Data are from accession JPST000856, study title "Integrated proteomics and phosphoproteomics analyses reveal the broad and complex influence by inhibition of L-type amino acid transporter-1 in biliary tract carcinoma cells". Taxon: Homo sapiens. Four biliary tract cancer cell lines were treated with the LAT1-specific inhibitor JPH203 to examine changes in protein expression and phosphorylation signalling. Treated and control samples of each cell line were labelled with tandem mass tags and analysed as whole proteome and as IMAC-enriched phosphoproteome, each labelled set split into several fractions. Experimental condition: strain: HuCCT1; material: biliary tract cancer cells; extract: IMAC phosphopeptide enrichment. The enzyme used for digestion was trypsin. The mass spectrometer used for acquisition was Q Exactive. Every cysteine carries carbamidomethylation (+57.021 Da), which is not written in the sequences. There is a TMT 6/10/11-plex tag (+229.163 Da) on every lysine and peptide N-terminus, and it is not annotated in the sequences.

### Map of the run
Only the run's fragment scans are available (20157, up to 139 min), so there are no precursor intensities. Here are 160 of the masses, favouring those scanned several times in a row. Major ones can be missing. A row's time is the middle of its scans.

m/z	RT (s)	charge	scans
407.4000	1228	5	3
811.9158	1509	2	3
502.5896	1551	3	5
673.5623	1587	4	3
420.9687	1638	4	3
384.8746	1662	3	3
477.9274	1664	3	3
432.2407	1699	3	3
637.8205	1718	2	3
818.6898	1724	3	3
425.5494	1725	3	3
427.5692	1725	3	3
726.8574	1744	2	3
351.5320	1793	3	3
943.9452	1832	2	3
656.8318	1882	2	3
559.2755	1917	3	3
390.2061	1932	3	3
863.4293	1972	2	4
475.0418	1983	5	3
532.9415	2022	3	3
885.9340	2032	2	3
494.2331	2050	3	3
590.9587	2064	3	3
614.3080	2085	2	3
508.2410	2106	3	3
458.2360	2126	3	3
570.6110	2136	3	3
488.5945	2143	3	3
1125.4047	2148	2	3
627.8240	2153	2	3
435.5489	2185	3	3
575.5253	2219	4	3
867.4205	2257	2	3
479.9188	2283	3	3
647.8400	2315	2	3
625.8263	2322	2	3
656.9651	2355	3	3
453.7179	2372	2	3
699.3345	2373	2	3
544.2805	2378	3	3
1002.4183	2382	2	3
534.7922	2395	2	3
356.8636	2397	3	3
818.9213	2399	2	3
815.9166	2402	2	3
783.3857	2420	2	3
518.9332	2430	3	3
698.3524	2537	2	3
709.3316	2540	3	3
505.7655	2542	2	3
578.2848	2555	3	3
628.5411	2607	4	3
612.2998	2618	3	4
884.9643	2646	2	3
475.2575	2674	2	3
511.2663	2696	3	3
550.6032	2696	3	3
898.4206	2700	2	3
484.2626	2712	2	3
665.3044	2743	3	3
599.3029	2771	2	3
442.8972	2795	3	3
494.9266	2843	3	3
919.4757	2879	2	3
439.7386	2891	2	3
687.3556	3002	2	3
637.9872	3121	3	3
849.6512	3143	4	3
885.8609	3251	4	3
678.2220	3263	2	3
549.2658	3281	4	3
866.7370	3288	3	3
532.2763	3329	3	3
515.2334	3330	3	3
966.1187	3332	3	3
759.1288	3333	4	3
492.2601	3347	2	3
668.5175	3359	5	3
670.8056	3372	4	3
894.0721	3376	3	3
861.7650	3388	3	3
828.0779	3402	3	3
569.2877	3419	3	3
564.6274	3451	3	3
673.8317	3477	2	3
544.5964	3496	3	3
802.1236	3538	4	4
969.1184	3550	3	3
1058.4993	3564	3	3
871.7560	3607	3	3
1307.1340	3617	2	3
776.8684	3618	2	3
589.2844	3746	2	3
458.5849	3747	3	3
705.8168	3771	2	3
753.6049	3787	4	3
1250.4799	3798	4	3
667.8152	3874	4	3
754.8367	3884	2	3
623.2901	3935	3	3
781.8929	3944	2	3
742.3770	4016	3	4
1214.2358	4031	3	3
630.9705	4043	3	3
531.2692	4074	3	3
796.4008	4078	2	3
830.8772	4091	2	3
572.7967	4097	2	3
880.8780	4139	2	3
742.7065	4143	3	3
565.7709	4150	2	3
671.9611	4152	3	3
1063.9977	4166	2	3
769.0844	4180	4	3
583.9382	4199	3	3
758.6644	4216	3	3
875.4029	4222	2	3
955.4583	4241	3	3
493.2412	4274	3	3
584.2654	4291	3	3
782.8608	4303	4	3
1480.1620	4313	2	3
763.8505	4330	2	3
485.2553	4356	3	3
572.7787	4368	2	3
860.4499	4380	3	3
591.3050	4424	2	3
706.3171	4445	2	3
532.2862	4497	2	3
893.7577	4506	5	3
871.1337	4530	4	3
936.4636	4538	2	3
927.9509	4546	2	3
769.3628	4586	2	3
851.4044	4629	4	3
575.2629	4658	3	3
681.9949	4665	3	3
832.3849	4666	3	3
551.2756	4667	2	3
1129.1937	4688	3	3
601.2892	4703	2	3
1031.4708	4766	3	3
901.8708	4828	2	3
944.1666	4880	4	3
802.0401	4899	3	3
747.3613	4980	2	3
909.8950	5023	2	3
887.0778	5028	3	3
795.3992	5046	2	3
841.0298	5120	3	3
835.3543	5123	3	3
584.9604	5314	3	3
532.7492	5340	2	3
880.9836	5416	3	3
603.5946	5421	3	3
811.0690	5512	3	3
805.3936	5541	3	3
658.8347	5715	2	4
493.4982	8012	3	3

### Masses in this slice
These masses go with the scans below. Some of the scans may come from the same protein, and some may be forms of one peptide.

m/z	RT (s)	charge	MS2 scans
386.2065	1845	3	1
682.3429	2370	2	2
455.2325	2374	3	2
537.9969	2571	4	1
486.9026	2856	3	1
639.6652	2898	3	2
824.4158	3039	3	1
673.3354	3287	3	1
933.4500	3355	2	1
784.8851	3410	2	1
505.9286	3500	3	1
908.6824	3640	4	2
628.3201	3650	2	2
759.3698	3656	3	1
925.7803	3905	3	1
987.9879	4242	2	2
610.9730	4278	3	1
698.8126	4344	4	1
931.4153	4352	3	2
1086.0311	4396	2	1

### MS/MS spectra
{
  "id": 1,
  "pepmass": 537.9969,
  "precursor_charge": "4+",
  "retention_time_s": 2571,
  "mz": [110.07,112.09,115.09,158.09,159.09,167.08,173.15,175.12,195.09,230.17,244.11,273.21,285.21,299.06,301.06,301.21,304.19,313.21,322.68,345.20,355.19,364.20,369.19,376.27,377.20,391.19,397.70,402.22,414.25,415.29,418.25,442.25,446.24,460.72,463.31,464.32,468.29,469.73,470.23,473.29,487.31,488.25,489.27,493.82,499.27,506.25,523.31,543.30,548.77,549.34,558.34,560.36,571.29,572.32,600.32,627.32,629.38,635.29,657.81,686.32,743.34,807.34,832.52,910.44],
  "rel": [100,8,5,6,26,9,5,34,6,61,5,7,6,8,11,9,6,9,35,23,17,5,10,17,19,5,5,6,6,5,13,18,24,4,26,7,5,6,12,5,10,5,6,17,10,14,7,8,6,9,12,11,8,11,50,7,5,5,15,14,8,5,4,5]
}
Potential peptides:
- DTPGHGSGWAET(+79.97)PRTDR - fairly confident, 95%
Protein: Splicing factor 3B subunit 1 (SF3B1, O75533)
Matched peaks:
| m/z | ion |
|---|---|
| 110.07 | imm H |
| 230.17 | cleaved tag |
| 600.32 | b4 |
| 322.68 | y5^2+ |
| 175.12 | y1 |
| 159.09 | imm W |
| 446.24 | b2 |
| 345.20 | b1 |
| 657.81 | y12-H3PO4^2+ |
| 418.25 | a2 |
| 470.23 | int(PRTD) |
| 572.32 | a4 |
| 369.19 | b5^2+ |
| 112.09 | imm R-NH3 |
| 543.30 | b3 |
| 627.32 | y5-NH3 |
| 469.73 | b8^2+ |
| 158.09 | y1-NH3 |
| 195.09 | int(GH) |
| 397.70 | b6^2+ |
| 364.20 | y6-H3PO4^2+ |
| 391.19 | y3 |
| 244.11 | int(GW) |
| 460.72 | b8-H2O^2+ |

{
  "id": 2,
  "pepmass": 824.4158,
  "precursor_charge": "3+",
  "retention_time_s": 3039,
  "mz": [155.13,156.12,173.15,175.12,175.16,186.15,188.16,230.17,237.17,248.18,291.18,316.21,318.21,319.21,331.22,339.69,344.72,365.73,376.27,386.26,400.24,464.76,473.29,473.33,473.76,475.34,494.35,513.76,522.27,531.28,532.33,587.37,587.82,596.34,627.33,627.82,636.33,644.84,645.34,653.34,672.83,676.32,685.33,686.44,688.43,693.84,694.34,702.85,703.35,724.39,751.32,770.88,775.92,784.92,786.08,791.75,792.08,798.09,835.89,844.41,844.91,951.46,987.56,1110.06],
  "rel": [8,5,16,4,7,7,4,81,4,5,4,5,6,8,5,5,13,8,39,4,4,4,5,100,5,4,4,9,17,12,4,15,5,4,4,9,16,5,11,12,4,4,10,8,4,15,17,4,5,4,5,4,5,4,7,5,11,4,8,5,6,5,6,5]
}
Potential peptides:
- TSRRSEDLDN(+0.98)AT(+79.97)EVNPK - tentative, 45%
- TSRRS(+79.97)EDLDNATEVNPK picked at isotope +1 - doubtful, 35%
- TSRRSEDLDNAT(+79.97)EVNPK picked at isotope +1 - doubtful, 10%
Protein: Sciellin (SCEL, O95171)
Matched peaks (best match):
| m/z | ion |
|---|---|
| 473.33 | y2 |
| 230.17 | cleaved tag |
| 376.27 | y1 |
| 522.27 | b7-H2O^2+ |
| 694.34 | b10-NH3^2+ |
| 636.33 | b9-H2O^2+ |
| 693.84 | b10-H2O^2+ |
| 587.37 | y3 |
| 531.28 | b7^2+ |
| 645.34 | b9^2+ |
| 792.08 | precursor-H3PO4^3+ 13C |
| 685.33 | y15^3+ |
| 365.73 | b4^2+ |
| 686.44 | y4 |
| 844.91 | b13-H3PO4^2+ 13C |
| 473.76 | b6^2+ |
| 331.22 | b1 |
| 703.35 | b10^2+ 13C |
| 844.41 | b13-H3PO4^2+ |
| 791.75 | precursor-H3PO4^3+ |
| 587.82 | b8^2+ |
| 237.17 | y2^2+ |
| 400.24 | b2-H2O |
| 464.76 | b6-H2O^2+ |
| 702.85 | b10^2+ |

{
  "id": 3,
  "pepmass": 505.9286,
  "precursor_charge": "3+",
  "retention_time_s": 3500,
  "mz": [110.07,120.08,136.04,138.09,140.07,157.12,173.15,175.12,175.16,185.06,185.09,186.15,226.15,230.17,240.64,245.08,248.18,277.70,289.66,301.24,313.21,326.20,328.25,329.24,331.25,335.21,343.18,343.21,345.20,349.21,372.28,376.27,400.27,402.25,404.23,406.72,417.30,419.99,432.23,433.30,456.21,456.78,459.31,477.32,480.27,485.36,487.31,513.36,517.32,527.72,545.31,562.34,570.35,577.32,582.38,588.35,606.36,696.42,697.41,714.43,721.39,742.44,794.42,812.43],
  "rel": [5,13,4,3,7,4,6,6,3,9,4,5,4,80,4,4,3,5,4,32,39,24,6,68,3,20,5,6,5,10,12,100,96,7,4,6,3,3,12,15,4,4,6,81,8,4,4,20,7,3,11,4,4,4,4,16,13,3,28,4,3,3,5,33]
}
Potential peptides:
- VALS(+79.97)DDETK - confident, 99%
Protein: DNA polymerase delta subunit 3 (POLD3, Q15054)
Matched peaks:
| m/z | ion |
|---|---|
| 376.27 | y1 |
| 400.27 | b2 |
| 477.32 | y2 |
| 230.17 | cleaved tag |
| 329.24 | b1 |
| 812.43 | b6-H3PO4 |
| 301.24 | a1 |
| 697.41 | b5-H3PO4 |
| 513.36 | b3 |
| 588.35 | y3-H2O |
| 606.36 | y3 |
| 372.28 | a2 |
| 459.31 | y2-H2O |
| 485.36 | a3 |
| 245.08 | int(DE) |
| 582.38 | b4-H3PO4 |
| 721.39 | y4 |

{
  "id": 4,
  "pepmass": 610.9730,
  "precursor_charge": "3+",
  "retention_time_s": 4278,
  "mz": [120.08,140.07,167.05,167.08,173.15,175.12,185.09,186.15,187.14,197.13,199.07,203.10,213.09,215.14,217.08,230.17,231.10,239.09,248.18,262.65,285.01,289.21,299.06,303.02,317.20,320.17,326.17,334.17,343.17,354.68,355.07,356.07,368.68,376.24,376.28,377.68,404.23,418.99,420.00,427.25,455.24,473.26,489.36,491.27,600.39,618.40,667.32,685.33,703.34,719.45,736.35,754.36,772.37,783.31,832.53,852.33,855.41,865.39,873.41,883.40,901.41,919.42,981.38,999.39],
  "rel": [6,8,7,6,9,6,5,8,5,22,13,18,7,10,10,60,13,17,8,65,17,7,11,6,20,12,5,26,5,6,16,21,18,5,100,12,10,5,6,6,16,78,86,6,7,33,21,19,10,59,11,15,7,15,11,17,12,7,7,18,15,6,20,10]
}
Potential peptides:
- SSS(+79.97)PDSEITELK - confident, 98%
Protein: CTP synthase 1 (CTPS1, P17812)
Matched peaks:
| m/z | ion |
|---|---|
| 376.28 | y1 |
| 489.36 | y2 |
| 473.26 | b3-H3PO4 |
| 230.17 | cleaved tag |
| 719.45 | y4 |
| 618.40 | y3 |
| 197.13 | int(IT-H2O) |
| 317.20 | b1 |
| 981.38 | b7-H2O |
| 685.33 | b5-H3PO4 |
| 203.10 | int(TE-CO) |
| 852.33 | b6-H2O |
| 783.31 | b5 |
| 901.41 | b7-H3PO4 |
| 231.10 | int(TE) |
| 199.07 | int(SE-H2O) |
| 832.53 | y5 |
| 215.14 | int(IT) |
| 217.08 | int(SE) |
| 999.39 | b7 |
| 404.23 | b2 |
| 600.39 | y3-H2O |
| 289.21 | a1 |
| 213.09 | int(PD) |
| 772.37 | b6-H3PO4 |
| 185.09 | int(PD-CO) |
| 187.14 | int(IT-CO) |
| 376.24 | a2 |

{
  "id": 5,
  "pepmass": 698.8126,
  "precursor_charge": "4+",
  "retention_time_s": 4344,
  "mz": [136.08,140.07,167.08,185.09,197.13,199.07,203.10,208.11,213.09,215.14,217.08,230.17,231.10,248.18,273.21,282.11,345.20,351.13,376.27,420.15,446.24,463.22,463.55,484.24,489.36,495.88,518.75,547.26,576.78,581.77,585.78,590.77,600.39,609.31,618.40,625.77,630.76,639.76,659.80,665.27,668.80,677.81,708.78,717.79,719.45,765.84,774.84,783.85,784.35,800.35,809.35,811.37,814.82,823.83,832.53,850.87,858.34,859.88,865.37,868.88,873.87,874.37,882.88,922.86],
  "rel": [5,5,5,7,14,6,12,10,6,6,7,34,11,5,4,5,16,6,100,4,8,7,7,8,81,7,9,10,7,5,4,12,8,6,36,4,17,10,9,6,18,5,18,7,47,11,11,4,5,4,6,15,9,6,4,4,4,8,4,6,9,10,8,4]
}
Relative to scan 4, the neutral mass is about 961.32 Da heavier. The peaks in common include scan 4's y1, y2, y3, y4 and y5.
Potential peptides:
- DTYSDRS(+79.97)GSSS(+79.97)PDSEITELK - tentative, 60%
- DTYSDRS(+79.97)GSSSPDS(+79.97)EITELK - doubtful, 20%
- DTYSDRS(+79.97)GSS(+79.97)SPDSEITELK - doubtful, 15%
The fragments leave the site open.
Protein: CTP synthase 1 (CTPS1, P17812)
Matched peaks (best match):
| m/z | ion |
|---|---|
| 376.27 | y1 |
| 489.36 | y2 |
| 719.45 | y4 |
| 618.40 | y3 |
| 230.17 | cleaved tag |
| 630.76 | b9-H2O^2+ |
| 345.20 | b1 |
| 811.37 | b5 |
| 197.13 | int(IT-H2O) |
| 590.77 | b9-H3PO4^2+ |
| 203.10 | int(TE-CO) |
| 231.10 | int(TE) |
| 639.76 | b9^2+ |
| 547.26 | b8-H3PO4^2+ |
| 518.75 | b7-H3PO4^2+ |
| 600.39 | y3-H2O |
| 484.24 | b6^2+ |
| 446.24 | b2 |
| 717.79 | b11-H3PO4^2+ |
| 217.08 | int(SE) |
| 185.09 | int(PD-CO) |
| 213.09 | int(PD) |
| 215.14 | int(IT) |
| 609.31 | b3 |
| 823.83 | b13-H3PO4^2+ |
| 199.07 | int(SE-H2O) |
| 136.08 | imm Y |
| 832.53 | y5 |

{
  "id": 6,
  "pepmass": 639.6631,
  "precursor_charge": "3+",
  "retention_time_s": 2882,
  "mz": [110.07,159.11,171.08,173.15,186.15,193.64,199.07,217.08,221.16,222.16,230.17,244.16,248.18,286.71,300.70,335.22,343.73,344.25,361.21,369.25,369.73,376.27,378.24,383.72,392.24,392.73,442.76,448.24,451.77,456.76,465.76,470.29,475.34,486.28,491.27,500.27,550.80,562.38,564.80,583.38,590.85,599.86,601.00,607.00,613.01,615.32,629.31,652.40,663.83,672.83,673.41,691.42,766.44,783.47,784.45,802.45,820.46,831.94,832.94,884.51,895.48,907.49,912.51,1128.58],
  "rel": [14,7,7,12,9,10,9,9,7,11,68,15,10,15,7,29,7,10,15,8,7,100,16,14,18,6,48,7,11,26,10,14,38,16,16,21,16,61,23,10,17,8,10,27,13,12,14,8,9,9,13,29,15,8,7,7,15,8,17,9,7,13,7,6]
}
Potential peptides:
- RTLS(+79.97)NESEESVK - confident, 99%
Protein: Lysine-specific demethylase 2B (KDM2B, Q8NHM5)
Matched peaks:
| m/z | ion |
|---|---|
| 376.27 | y1 |
| 230.17 | cleaved tag |
| 562.38 | y3 |
| 475.34 | y2 |
| 691.42 | y4 |
| 335.22 | b4-H3PO4^2+ |
| 607.00 | precursor-H3PO4^3+ |
| 456.76 | b6-H3PO4^2+ |
| 564.80 | b8-H3PO4^2+ |
| 500.27 | b7-H3PO4^2+ |
| 392.24 | b5-H3PO4^2+ |
| 820.46 | y5 |
| 244.16 | b2^2+ |
| 629.31 | b9-H3PO4^2+ |
| 470.29 | b2-NH3 |
| 673.41 | y4-H2O |
| 907.49 | y6 |
| 193.64 | b1^2+ |
| 583.38 | b3-NH3 |
| 672.83 | b10-H3PO4^2+ |
| 217.08 | int(ES) |
| 199.07 | int(ES-H2O) |
| 783.47 | b5-H3PO4 |
| 802.45 | y5-H2O |
| 300.70 | b3^2+ |
| 912.51 | b6-H3PO4 |
| 1128.58 | b8-H3PO4 |

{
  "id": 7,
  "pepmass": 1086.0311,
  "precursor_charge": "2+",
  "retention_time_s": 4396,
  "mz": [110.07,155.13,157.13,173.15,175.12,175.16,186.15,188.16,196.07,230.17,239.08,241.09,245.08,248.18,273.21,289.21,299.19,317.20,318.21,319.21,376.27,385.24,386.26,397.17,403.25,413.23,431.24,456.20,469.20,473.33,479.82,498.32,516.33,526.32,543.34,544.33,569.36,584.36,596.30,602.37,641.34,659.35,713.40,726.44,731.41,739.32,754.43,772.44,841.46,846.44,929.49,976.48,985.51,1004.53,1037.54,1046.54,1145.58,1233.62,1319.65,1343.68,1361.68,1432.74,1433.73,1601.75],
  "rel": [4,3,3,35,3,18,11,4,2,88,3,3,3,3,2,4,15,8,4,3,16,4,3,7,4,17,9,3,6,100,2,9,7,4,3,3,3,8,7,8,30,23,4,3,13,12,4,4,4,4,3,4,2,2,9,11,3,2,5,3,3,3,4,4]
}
Potential peptides:
- S(+79.97)NIDISSGLEDEEPK - confident, 98%
Protein: Membrane-associated phosphatidylinositol transfer protein 3 (PITPNM3, Q9BZ71)
Matched peaks:
| m/z | ion |
|---|---|
| 473.33 | y2 |
| 230.17 | cleaved tag |
| 641.34 | b4-H3PO4 |
| 413.23 | b2-H3PO4 |
| 376.27 | y1 |
| 731.41 | y4 |
| 739.32 | b4 |
| 602.37 | y3 |
| 584.36 | y3-H2O |
| 397.17 | b1 |
| 596.30 | a3 |
| 1319.65 | y10 |
| 1433.73 | y11 13C |
| 713.40 | y4-H2O |
| 754.43 | b5-H3PO4 |
| 846.44 | y5 |
| 841.46 | b6-H3PO4 |
| 526.32 | b3-H3PO4 |
| 245.08 | int(ED) |
| 1145.58 | y8 |
| 1432.74 | y11 |
| 985.51 | b8-H3PO4 |

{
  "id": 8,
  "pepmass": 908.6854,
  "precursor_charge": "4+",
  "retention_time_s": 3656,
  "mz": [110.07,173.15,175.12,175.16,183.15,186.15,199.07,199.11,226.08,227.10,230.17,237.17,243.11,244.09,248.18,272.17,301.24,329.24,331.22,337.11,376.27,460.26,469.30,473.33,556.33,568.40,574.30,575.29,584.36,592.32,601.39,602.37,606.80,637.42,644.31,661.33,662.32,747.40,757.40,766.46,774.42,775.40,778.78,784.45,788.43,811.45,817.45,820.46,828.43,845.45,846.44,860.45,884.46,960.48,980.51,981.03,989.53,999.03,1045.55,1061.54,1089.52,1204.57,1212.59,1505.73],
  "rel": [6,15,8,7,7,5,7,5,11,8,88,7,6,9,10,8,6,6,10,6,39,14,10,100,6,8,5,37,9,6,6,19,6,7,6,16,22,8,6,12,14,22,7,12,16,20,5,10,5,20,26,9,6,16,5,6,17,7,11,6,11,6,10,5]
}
Potential peptides:
- TENSLANENQQPIKS(+79.97)EPES(+79.97)EGEEPK - fairly confident, 90%
Protein: Lysine-specific demethylase 2B (KDM2B, Q8NHM5)
Matched peaks:
| m/z | ion |
|---|---|
| 473.33 | y2 |
| 230.17 | cleaved tag |
| 376.27 | y1 |
| 845.45 | b6 |
| 602.37 | y3 |
| 661.33 | b4 |
| 788.43 | y5 |
| 460.26 | b2 |
| 774.42 | b5 |
| 331.22 | b1 |
| 1212.59 | y9-H3PO4 |
| 584.36 | y3-H2O |
| 568.40 | int(PIK) |
| 237.17 | y2^2+ |
| 644.31 | b4-NH3 |
| 757.40 | b5-NH3 |
| 606.80 | y9-H3PO4^2+ |
| 828.43 | b6-NH3 |
| 574.30 | b3 |

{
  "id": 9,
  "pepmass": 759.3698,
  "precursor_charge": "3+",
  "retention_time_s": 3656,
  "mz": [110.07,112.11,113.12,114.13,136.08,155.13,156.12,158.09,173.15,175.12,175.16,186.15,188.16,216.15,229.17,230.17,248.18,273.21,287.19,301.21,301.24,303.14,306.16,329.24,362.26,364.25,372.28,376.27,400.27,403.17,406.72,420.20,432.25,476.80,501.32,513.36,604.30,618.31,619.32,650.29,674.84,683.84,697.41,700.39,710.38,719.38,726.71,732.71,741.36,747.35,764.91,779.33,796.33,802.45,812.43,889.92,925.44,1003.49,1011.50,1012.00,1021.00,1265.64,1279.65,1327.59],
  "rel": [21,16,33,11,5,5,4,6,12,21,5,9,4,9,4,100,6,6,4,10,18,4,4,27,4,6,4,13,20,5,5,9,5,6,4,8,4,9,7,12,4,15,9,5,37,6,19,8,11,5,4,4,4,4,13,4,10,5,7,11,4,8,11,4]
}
Against scan 3, the neutral mass is about 760.32 Da heavier. Shared peaks include that scan's b1, b2 and b3.
Potential peptides:
- VALS(+79.97)DDETKETENMR - confident, 99%
Protein: DNA polymerase delta subunit 3 (POLD3, Q15054)
Matched peaks:
| m/z | ion |
|---|---|
| 230.17 | cleaved tag |
| 329.24 | b1 |
| 175.12 | y1 |
| 400.27 | b2 |
| 726.71 | precursor-H3PO4^3+ |
| 301.24 | a1 |
| 683.84 | y9^2+ |
| 812.43 | b6-H3PO4 |
| 650.29 | y5 |
| 741.36 | y10^2+ |
| 925.44 | y14-H3PO4^2+ |
| 420.20 | y3 |
| 697.41 | b5-H3PO4 |
| 513.36 | b3 |
| 619.32 | y8^2+ |
| 158.09 | y1-NH3 |
| 403.17 | y3-NH3 |
| 700.39 | b9-H3PO4^2+ |
| 674.84 | y9-H2O^2+ |
| 372.28 | a2 |
| 306.16 | y2 |
| 764.91 | b10-H3PO4^2+ |
| 779.33 | y6 |
| 889.92 | y13-H3PO4^2+ |

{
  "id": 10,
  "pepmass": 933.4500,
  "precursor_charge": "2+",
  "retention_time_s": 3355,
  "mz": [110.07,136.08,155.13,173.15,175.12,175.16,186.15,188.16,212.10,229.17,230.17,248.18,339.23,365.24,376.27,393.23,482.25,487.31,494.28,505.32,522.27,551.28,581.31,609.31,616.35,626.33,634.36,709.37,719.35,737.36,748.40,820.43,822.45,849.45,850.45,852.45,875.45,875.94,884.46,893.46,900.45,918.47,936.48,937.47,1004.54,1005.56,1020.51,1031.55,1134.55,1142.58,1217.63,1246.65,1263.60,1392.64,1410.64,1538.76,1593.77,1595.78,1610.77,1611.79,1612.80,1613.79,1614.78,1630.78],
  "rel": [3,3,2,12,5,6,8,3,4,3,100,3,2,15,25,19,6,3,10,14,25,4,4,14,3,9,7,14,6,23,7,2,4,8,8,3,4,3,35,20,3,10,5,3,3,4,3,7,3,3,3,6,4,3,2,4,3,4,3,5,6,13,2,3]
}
Potential peptides:
- YESQLS(+79.97)TNEEK - fairly confident, 90%
- YESQLST(+79.97)NEEK - doubtful, 10%
The fragments leave the site open.
Protein: Zinc transporter ZIP6 (SLC39A6, Q13433)
Matched peaks (best match):
| m/z | ion |
|---|---|
| 230.17 | cleaved tag |
| 884.46 | precursor-H3PO4^2+ |
| 376.27 | y1 |
| 522.27 | b2 |
| 737.36 | b4 |
| 393.23 | b1 |
| 365.24 | a1 |
| 609.31 | b3 |
| 709.37 | a4 |
| 505.32 | y2 |
| 494.28 | a2 |
| 918.47 | y6-H3PO4 |
| 850.45 | b5 |
| 849.45 | y5 |
| 1031.55 | y7-H3PO4 |
| 748.40 | y4 |
| 634.36 | y3 |
| 1246.65 | y9-H3PO4 |
| 719.35 | b4-H2O |
| 581.31 | a3 |
| 822.45 | a5 |
| 1263.60 | b9-H3PO4 |
| 1392.64 | b10-H3PO4 |
| 1020.51 | b7-H3PO4 |
| 616.35 | y3-H2O |
| 1134.55 | b8-H3PO4 |
| 487.31 | y2-H2O |
| 136.08 | imm Y |

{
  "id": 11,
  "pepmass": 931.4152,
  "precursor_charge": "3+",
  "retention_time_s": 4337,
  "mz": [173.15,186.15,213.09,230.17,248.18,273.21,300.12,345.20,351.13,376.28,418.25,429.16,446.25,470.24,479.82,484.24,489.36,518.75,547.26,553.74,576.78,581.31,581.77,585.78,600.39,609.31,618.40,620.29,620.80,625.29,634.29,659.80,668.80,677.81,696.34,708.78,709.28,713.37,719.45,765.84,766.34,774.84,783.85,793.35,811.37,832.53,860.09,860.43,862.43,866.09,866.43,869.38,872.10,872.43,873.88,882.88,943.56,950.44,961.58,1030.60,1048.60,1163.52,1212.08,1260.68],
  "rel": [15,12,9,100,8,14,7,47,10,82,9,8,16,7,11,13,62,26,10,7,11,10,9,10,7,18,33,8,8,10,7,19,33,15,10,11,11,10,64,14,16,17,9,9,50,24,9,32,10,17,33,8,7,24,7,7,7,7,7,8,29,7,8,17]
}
Compared with scan 4, the neutral mass is about 961.33 Da heavier. Shared peaks include that scan's y1, y2, y3, y4 and y5.
Potential peptides:
- DTYSDRS(+79.97)GSSS(+79.97)PDSEITELK - leaning, 65%
- DTYSDRS(+79.97)GSSSPDS(+79.97)EITELK - doubtful, 25%
The fragments leave the site open.
Protein: CTP synthase 1 (CTPS1, P17812)
Matched peaks (best match):
| m/z | ion |
|---|---|
| 230.17 | cleaved tag |
| 376.28 | y1 |
| 719.45 | y4 |
| 489.36 | y2 |
| 811.37 | b5 |
| 345.20 | b1 |
| 618.40 | y3 |
| 1048.60 | y7 |
| 518.75 | b7-H3PO4^2+ |
| 832.53 | y5 |
| 609.31 | b3 |
| 1260.68 | y9 |
| 446.25 | b2 |
| 484.24 | b6^2+ |
| 581.31 | a3 |
| 696.34 | b4 |
| 547.26 | b8-H3PO4^2+ |
| 793.35 | b5-H2O |
| 418.25 | a2 |
| 213.09 | int(PD) |
| 429.16 | int(PDSE) |
| 1030.60 | y7-H2O |
| 950.44 | b6-NH3 |
| 634.29 | b10-H3PO4^2+ |
| 943.56 | y6-H2O |
| 300.12 | int(PDS) |
| 600.39 | y3-H2O |
| 961.58 | y6 |

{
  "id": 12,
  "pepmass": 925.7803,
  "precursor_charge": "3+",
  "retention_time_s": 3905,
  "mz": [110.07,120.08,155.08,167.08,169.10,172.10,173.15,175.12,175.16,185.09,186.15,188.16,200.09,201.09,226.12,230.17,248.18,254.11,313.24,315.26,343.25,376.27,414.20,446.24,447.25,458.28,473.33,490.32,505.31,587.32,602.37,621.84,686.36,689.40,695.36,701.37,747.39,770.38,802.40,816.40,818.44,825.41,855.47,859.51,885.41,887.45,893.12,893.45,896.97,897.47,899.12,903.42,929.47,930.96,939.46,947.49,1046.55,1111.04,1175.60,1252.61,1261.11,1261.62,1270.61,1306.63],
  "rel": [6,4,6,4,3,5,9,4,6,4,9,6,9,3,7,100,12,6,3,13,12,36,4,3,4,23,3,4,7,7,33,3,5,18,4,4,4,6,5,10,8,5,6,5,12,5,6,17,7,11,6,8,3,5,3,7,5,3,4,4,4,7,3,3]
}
Potential peptides:
- IDENS(+79.97)DKEMEVEESPEK - confident, 99%
Protein: Formin-binding protein 4 (FNBP4, Q8N3X1)
Matched peaks:
| m/z | ion |
|---|---|
| 230.17 | cleaved tag |
| 376.27 | y1 |
| 602.37 | y3 |
| 458.28 | b2 |
| 689.40 | y4 |
| 893.45 | precursor-H3PO4^3+ 13C |
| 315.26 | a1 |
| 885.41 | b6-H3PO4 |
| 343.25 | b1 |
| 897.47 | y11^2+ 13C |
| 816.40 | b10-H3PO4^2+ |
| 818.44 | y5 |
| 587.32 | b3 |
| 947.49 | y6 |
| 896.97 | y11^2+ |
| 505.31 | y2 |
| 893.12 | precursor-H3PO4^3+ |
| 770.38 | b5-H3PO4 |
| 686.36 | b8-H3PO4^2+ |
| 1046.55 | y7 |
| 167.08 | int(SP-H2O) |
| 1175.60 | y8 |
| 701.37 | b4 |
| 185.09 | int(SP) |
| 747.39 | int(KEME) |
| 1306.63 | y9 |
| 621.84 | b7-H3PO4^2+ |
| 929.47 | y6-H2O |

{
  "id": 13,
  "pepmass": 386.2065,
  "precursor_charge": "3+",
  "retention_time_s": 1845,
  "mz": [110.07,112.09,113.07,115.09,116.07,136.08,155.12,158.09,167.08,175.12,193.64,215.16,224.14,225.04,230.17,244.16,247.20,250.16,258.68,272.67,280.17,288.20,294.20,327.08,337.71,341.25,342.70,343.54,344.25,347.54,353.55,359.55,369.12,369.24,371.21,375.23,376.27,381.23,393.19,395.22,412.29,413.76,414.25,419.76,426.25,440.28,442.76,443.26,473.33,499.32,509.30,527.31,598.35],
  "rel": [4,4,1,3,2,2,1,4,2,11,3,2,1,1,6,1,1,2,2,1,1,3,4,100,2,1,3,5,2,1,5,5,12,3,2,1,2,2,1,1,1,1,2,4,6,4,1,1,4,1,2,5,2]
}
Potential peptides:
- RASAS(+79.97)SLR - fairly confident, 95%
Protein: Rho GTPase-activating protein 42 (ARHGAP42, A6NI28)
Matched peaks:
| m/z | ion |
|---|---|
| 175.12 | y1 |
| 230.17 | cleaved tag |
| 527.31 | b3-NH3 |
| 353.55 | precursor-H3PO4^3+ |
| 158.09 | y1-NH3 |
| 112.09 | imm R-NH3 |
| 440.28 | b2-NH3 |
| 193.64 | b1^2+ |
| 288.20 | y2 |
| 342.70 | b5-H3PO4^2+ |
| 598.35 | b4-NH3 |
| 375.23 | y3 |
| 442.76 | b7-H3PO4^2+ |
| 272.67 | b3^2+ |

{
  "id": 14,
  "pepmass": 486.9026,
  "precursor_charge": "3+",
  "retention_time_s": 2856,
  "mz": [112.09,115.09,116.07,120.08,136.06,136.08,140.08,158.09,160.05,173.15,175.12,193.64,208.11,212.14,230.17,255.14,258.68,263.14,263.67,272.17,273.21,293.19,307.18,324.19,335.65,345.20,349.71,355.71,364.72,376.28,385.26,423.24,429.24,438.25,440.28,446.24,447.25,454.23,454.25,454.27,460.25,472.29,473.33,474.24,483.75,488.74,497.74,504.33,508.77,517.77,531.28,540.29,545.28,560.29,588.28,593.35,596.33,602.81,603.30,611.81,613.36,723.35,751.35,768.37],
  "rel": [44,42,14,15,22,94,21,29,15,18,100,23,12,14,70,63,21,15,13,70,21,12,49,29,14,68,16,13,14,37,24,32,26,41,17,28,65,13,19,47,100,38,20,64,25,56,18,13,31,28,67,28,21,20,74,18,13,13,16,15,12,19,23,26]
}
Potential peptides:
- DENYRS(+79.97)LPR - confident, 99%
Protein: Partitioning defective 3 homolog (PARD3, Q8TEW0)
Matched peaks:
| m/z | ion |
|---|---|
| 175.12 | y1 |
| 136.08 | imm Y |
| 588.28 | b3 |
| 272.17 | y2 |
| 230.17 | cleaved tag |
| 345.20 | b1 |
| 474.24 | b2 |
| 255.14 | y2-NH3 |
| 488.74 | b6-H3PO4^2+ |
| 454.27 | y4-H3PO4 |
| 112.09 | imm R-NH3 |
| 508.77 | y8-H3PO4^2+ |
| 158.09 | y1-NH3 |
| 446.24 | a2 |
| 385.26 | y3 |
| 751.35 | b4 |
| 545.28 | b7-H3PO4^2+ |
| 560.29 | a3 |
| 723.35 | a4 |
| 454.25 | precursor-H3PO4^3+ |
| 454.23 | b5^2+ |

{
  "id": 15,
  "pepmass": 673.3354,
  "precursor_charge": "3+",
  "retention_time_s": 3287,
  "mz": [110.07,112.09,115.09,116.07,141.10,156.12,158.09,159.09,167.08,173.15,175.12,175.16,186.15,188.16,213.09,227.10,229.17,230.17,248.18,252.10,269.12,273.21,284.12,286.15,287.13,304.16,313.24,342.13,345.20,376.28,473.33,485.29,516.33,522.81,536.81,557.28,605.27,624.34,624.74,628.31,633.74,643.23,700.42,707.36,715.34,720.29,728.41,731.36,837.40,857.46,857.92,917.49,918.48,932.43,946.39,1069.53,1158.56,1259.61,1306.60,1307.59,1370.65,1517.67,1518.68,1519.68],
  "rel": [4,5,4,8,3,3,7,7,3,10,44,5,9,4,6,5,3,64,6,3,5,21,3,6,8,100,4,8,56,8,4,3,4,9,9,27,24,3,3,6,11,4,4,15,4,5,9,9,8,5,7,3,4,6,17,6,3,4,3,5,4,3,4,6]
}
Potential peptides:
- DPDASKPEDWDER - confident, 99%
Protein: Calreticulin (CALR, P27797)
Matched peaks:
| m/z | ion |
|---|---|
| 304.16 | y2 |
| 230.17 | cleaved tag |
| 345.20 | b1 |
| 175.12 | y1 |
| 557.28 | b3 |
| 605.27 | y4 |
| 946.39 | y7 |
| 707.36 | b9^2+ |
| 728.41 | int(PDASK) |
| 536.81 | b6^2+ |
| 731.36 | y10^2+ |
| 837.40 | y12^2+ |
| 342.13 | int(PED) |
| 287.13 | y2-NH3 |
| 158.09 | y1-NH3 |
| 857.92 | b11^2+ |
| 159.09 | imm W |
| 286.15 | y2-H2O |
| 213.09 | int(PD) |
| 628.31 | b4 |
| 227.10 | int(PE) |
| 112.09 | imm R-NH3 |
| 720.29 | y5 |
| 715.34 | b5 |
| 643.23 | int(PEDWD) |
| 516.33 | int(ASK) |
| 284.12 | int(PDA) |

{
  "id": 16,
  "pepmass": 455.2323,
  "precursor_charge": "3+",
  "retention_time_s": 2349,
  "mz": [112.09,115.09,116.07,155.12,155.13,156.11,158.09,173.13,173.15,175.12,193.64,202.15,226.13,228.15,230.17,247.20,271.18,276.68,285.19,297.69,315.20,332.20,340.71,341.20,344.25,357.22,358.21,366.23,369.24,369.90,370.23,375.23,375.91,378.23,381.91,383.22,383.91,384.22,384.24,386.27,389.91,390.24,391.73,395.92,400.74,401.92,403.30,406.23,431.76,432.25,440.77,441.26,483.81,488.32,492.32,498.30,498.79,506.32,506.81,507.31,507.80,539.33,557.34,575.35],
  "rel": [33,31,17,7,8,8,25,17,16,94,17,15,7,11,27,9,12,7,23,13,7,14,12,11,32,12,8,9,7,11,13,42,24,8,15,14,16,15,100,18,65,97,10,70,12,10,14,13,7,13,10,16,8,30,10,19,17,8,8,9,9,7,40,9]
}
Potential peptides:
- RS(+79.97)RS(+79.97)ISLR - fairly confident, 95%
Protein: Serine/arginine-rich splicing factor 7 (SRSF7, Q16629)
Matched peaks:
| m/z | ion |
|---|---|
| 175.12 | y1 |
| 375.23 | y3 |
| 557.34 | y5-H3PO4 |
| 112.09 | imm R-NH3 |
| 488.32 | y4 |
| 230.17 | cleaved tag |
| 158.09 | y1-NH3 |
| 386.27 | b1 |
| 193.64 | b1^2+ |
| 271.18 | y2-NH3 |
| 357.22 | y3-H2O |
| 228.15 | b2-H3PO4^2+ |
| 358.21 | y3-NH3 |

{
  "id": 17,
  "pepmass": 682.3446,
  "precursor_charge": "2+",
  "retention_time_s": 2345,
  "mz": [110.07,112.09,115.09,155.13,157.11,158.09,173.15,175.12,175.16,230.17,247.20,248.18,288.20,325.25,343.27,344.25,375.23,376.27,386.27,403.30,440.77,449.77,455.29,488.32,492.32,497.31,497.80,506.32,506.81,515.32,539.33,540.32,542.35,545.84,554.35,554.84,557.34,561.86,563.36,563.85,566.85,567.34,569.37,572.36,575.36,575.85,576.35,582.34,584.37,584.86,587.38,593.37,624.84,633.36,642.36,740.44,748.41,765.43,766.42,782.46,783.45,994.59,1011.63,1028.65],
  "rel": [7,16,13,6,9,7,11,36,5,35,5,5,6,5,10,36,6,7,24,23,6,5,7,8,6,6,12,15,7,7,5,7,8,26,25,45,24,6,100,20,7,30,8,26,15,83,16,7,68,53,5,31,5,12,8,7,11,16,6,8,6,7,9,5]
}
Same neutral mass as scan 16, in a different charge state and at about the same time. The peaks in common include that scan's b1, y1, y3 and y4.
Potential peptides:
- RS(+79.97)RS(+79.97)ISLR - fairly confident, 90%
Protein: Serine/arginine-rich splicing factor 7 (SRSF7, Q16629)
Matched peaks:
| m/z | ion |
|---|---|
| 175.12 | y1 |
| 230.17 | cleaved tag |
| 386.27 | b1 |
| 557.34 | y5-H3PO4 |
| 112.09 | imm R-NH3 |
| 633.36 | precursor-H3PO4^2+ |
| 157.11 | y1-H2O |
| 488.32 | y4 |
| 158.09 | y1-NH3 |
| 455.29 | b2-H3PO4 |
| 375.23 | y3 |
| 288.20 | y2 |

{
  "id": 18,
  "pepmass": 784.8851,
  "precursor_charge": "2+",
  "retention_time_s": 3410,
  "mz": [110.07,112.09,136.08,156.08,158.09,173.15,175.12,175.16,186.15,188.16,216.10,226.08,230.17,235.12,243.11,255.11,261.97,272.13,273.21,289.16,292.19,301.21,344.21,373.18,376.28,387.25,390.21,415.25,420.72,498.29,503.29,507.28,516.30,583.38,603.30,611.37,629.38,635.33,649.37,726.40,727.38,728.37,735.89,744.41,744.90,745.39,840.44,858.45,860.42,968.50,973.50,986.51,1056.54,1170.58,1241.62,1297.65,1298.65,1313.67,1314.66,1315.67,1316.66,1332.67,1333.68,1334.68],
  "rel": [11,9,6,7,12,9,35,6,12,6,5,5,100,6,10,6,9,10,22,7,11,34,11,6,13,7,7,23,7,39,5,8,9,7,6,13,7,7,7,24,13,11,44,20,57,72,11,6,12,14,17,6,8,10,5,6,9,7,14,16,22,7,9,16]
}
Potential peptides:
- ANT(+79.97)LDNQLTNR - confident, 99%
Protein: Sciellin (SCEL, O95171)
Matched peaks:
| m/z | ion |
|---|---|
| 230.17 | cleaved tag |
| 745.39 | y6 |
| 735.89 | precursor-H3PO4^2+ |
| 498.29 | b3-H3PO4 |
| 175.12 | y1 |
| 301.21 | b1 |
| 726.40 | b5-H3PO4 |
| 415.25 | b2 |
| 273.21 | a1 |
| 973.50 | y8 |
| 968.50 | b7-H3PO4 |
| 727.38 | y6-H2O |
| 611.37 | b4-H3PO4 |
| 158.09 | y1-NH3 |
| 860.42 | y7 |
| 728.37 | y6-NH3 |
| 840.44 | b6-H3PO4 |
| 272.13 | y2-NH3 |
| 243.11 | int(NQ) |
| 1170.58 | y10-H3PO4 |
| 112.09 | imm R-NH3 |
| 1056.54 | y9-H3PO4 |
| 390.21 | y3 |
| 289.16 | y2 |
| 387.25 | a2 |
| 373.18 | y3-NH3 |
| 216.10 | int(TN) |
| 503.29 | y4 |

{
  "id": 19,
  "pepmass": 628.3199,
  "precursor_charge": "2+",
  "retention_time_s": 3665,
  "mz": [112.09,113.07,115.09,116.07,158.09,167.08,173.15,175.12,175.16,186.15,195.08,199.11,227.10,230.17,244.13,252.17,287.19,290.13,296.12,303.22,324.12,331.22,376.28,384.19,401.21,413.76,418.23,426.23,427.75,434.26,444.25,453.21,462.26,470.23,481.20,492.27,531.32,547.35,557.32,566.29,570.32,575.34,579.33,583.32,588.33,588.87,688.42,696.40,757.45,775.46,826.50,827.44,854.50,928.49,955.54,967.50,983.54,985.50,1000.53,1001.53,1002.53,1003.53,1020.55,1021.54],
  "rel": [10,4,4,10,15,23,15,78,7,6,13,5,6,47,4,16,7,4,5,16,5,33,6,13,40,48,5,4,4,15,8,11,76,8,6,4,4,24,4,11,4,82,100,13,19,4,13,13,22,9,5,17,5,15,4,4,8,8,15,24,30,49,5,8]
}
Potential peptides:
- TMIIS(+79.97)PER - confident, 99%
Protein: Splicing factor 3B subunit 1 (SF3B1, O75533)
Matched peaks:
| m/z | ion |
|---|---|
| 579.33 | precursor-H3PO4^2+ |
| 575.34 | b3 |
| 175.12 | y1 |
| 462.26 | b2 |
| 230.17 | cleaved tag |
| 401.21 | y3 |
| 331.22 | b1 |
| 547.35 | a3 |
| 757.45 | b5-H3PO4 |
| 827.44 | y7-H3PO4 |
| 303.22 | a1 |
| 158.09 | y1-NH3 |
| 434.26 | a2 |
| 583.32 | y5-H3PO4 |
| 696.40 | y6-H3PO4 |
| 688.42 | b4 |
| 384.19 | y3-NH3 |
| 112.09 | imm R-NH3 |
| 983.54 | b7-H3PO4 |
| 444.25 | b2-H2O |
| 470.23 | y4-H3PO4 |
| 227.10 | int(PE) |
| 199.11 | int(PE-CO) |
| 854.50 | b6-H3PO4 |

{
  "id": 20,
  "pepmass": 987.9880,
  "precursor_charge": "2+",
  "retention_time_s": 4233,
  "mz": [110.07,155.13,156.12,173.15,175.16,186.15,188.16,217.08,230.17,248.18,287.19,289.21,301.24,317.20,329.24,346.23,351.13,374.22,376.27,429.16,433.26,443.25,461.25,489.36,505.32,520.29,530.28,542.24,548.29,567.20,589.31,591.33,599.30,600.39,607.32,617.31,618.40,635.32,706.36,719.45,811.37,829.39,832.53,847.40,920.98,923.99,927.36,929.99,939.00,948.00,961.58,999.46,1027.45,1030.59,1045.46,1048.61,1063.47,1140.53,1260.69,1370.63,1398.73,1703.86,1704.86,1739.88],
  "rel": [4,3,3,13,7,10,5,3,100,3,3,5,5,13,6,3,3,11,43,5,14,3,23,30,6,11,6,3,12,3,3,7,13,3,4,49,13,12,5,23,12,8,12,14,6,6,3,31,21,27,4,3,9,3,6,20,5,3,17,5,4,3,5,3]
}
Relative to scan 4, the neutral mass is about 144.06 Da heavier. Recurring here: scan 4's b1, y1, y2, y3, y4 and y5. Shifted by that mass: scan 4's b2 to 548.29 (b4 here), b5 to 927.36 (b7 here).
Potential peptides:
- SGSSS(+79.97)PDSEITELK - confident, 98%
Protein: CTP synthase 1 (CTPS1, P17812)
Matched peaks:
| m/z | ion |
|---|---|
| 230.17 | cleaved tag |
| 617.31 | b5-H3PO4 |
| 376.27 | y1 |
| 489.36 | y2 |
| 719.45 | y4 |
| 461.25 | b3 |
| 939.00 | precursor-H3PO4^2+ |
| 1048.61 | y7 |
| 1260.69 | y9 |
| 433.26 | a3 |
| 618.40 | y3 |
| 317.20 | b1 |
| 548.29 | b4 |
| 832.53 | y5 |
| 374.22 | b2 |
| 520.29 | a4 |
| 829.39 | b7-H3PO4 |
| 1045.46 | b9-H3PO4 |
| 530.28 | b4-H2O |
| 289.21 | a1 |
| 429.16 | int(PDSE) |
| 961.58 | y6 |
| 600.39 | y3-H2O |
| 927.36 | b7 |
| 1030.59 | y7-H2O |
| 443.25 | b3-H2O |
| 346.23 | a2 |
| 217.08 | int(SE) |
| 542.24 | int(PDSEI) |

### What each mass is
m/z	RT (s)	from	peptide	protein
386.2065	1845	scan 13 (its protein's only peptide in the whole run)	RASAS(+79.97)SLR	ARHGAP42 (rests on one peptide)
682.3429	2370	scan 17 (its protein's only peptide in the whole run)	RS(+79.97)RS(+79.97)ISLR	SRSF7 (rests on one peptide)
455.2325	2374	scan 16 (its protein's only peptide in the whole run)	RS(+79.97)RS(+79.97)ISLR	SRSF7 (rests on one peptide)
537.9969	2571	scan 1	DTPGHGSGWAET(+79.97)PRTDR	SF3B1
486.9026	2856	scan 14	DENYRS(+79.97)LPR	PARD3
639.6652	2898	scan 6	RTLS(+79.97)NESEESVK	KDM2B
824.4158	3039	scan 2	TSRRSEDLDN(+0.98)AT(+79.97)EVNPK (modification uncertain)	SCEL
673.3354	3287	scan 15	DPDASKPEDWDER	CALR
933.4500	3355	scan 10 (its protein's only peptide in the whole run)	YESQLS(+79.97)TNEEK (site uncertain)	SLC39A6 (rests on one peptide)
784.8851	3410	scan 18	ANT(+79.97)LDNQLTNR	SCEL
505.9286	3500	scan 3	VALS(+79.97)DDETK	POLD3
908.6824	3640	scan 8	TENSLANENQQPIKS(+79.97)EPES(+79.97)EGEEPK	KDM2B
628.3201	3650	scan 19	TMIIS(+79.97)PER	SF3B1
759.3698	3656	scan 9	VALS(+79.97)DDETKETENMR	POLD3
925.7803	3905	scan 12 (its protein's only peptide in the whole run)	IDENS(+79.97)DKEMEVEESPEK	FNBP4 (rests on one peptide)
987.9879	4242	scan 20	SGSSS(+79.97)PDSEITELK	CTPS1
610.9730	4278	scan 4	SSS(+79.97)PDSEITELK	CTPS1
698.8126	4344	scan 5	DTYSDRS(+79.97)GSSS(+79.97)PDSEITELK (site uncertain)	CTPS1
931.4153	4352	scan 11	DTYSDRS(+79.97)GSSS(+79.97)PDSEITELK (site uncertain)	CTPS1
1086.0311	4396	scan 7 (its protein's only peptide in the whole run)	S(+79.97)NIDISSGLEDEEPK	PITPNM3 (rests on one peptide)

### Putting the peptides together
- Scans 1 and 19: 2 peptides of Splicing factor 3B subunit 1 (SF3B1, O75533). These scans cover residues 125-132 and 302-318 of its 1304 residues.
- Scans 2 and 18: 2 peptides of Sciellin (SCEL, O95171). These scans cover residues 110-120 and 343-359 of its 688 residues.
- Scans 3 and 9: 2 peptides of DNA polymerase delta subunit 3 (POLD3, Q15054). These scans cover residues 304-318 of its 466 residues.
- Scans 4, 5, 11 and 20: 3 peptides of CTP synthase 1 (CTPS1, P17812). These scans cover residues 565-584 of its 591 residues.
- Scans 6 and 8: 2 peptides of Lysine-specific demethylase 2B (KDM2B, Q8NHM5). These scans cover residues 471-482 and 961-985 of its 1336 residues.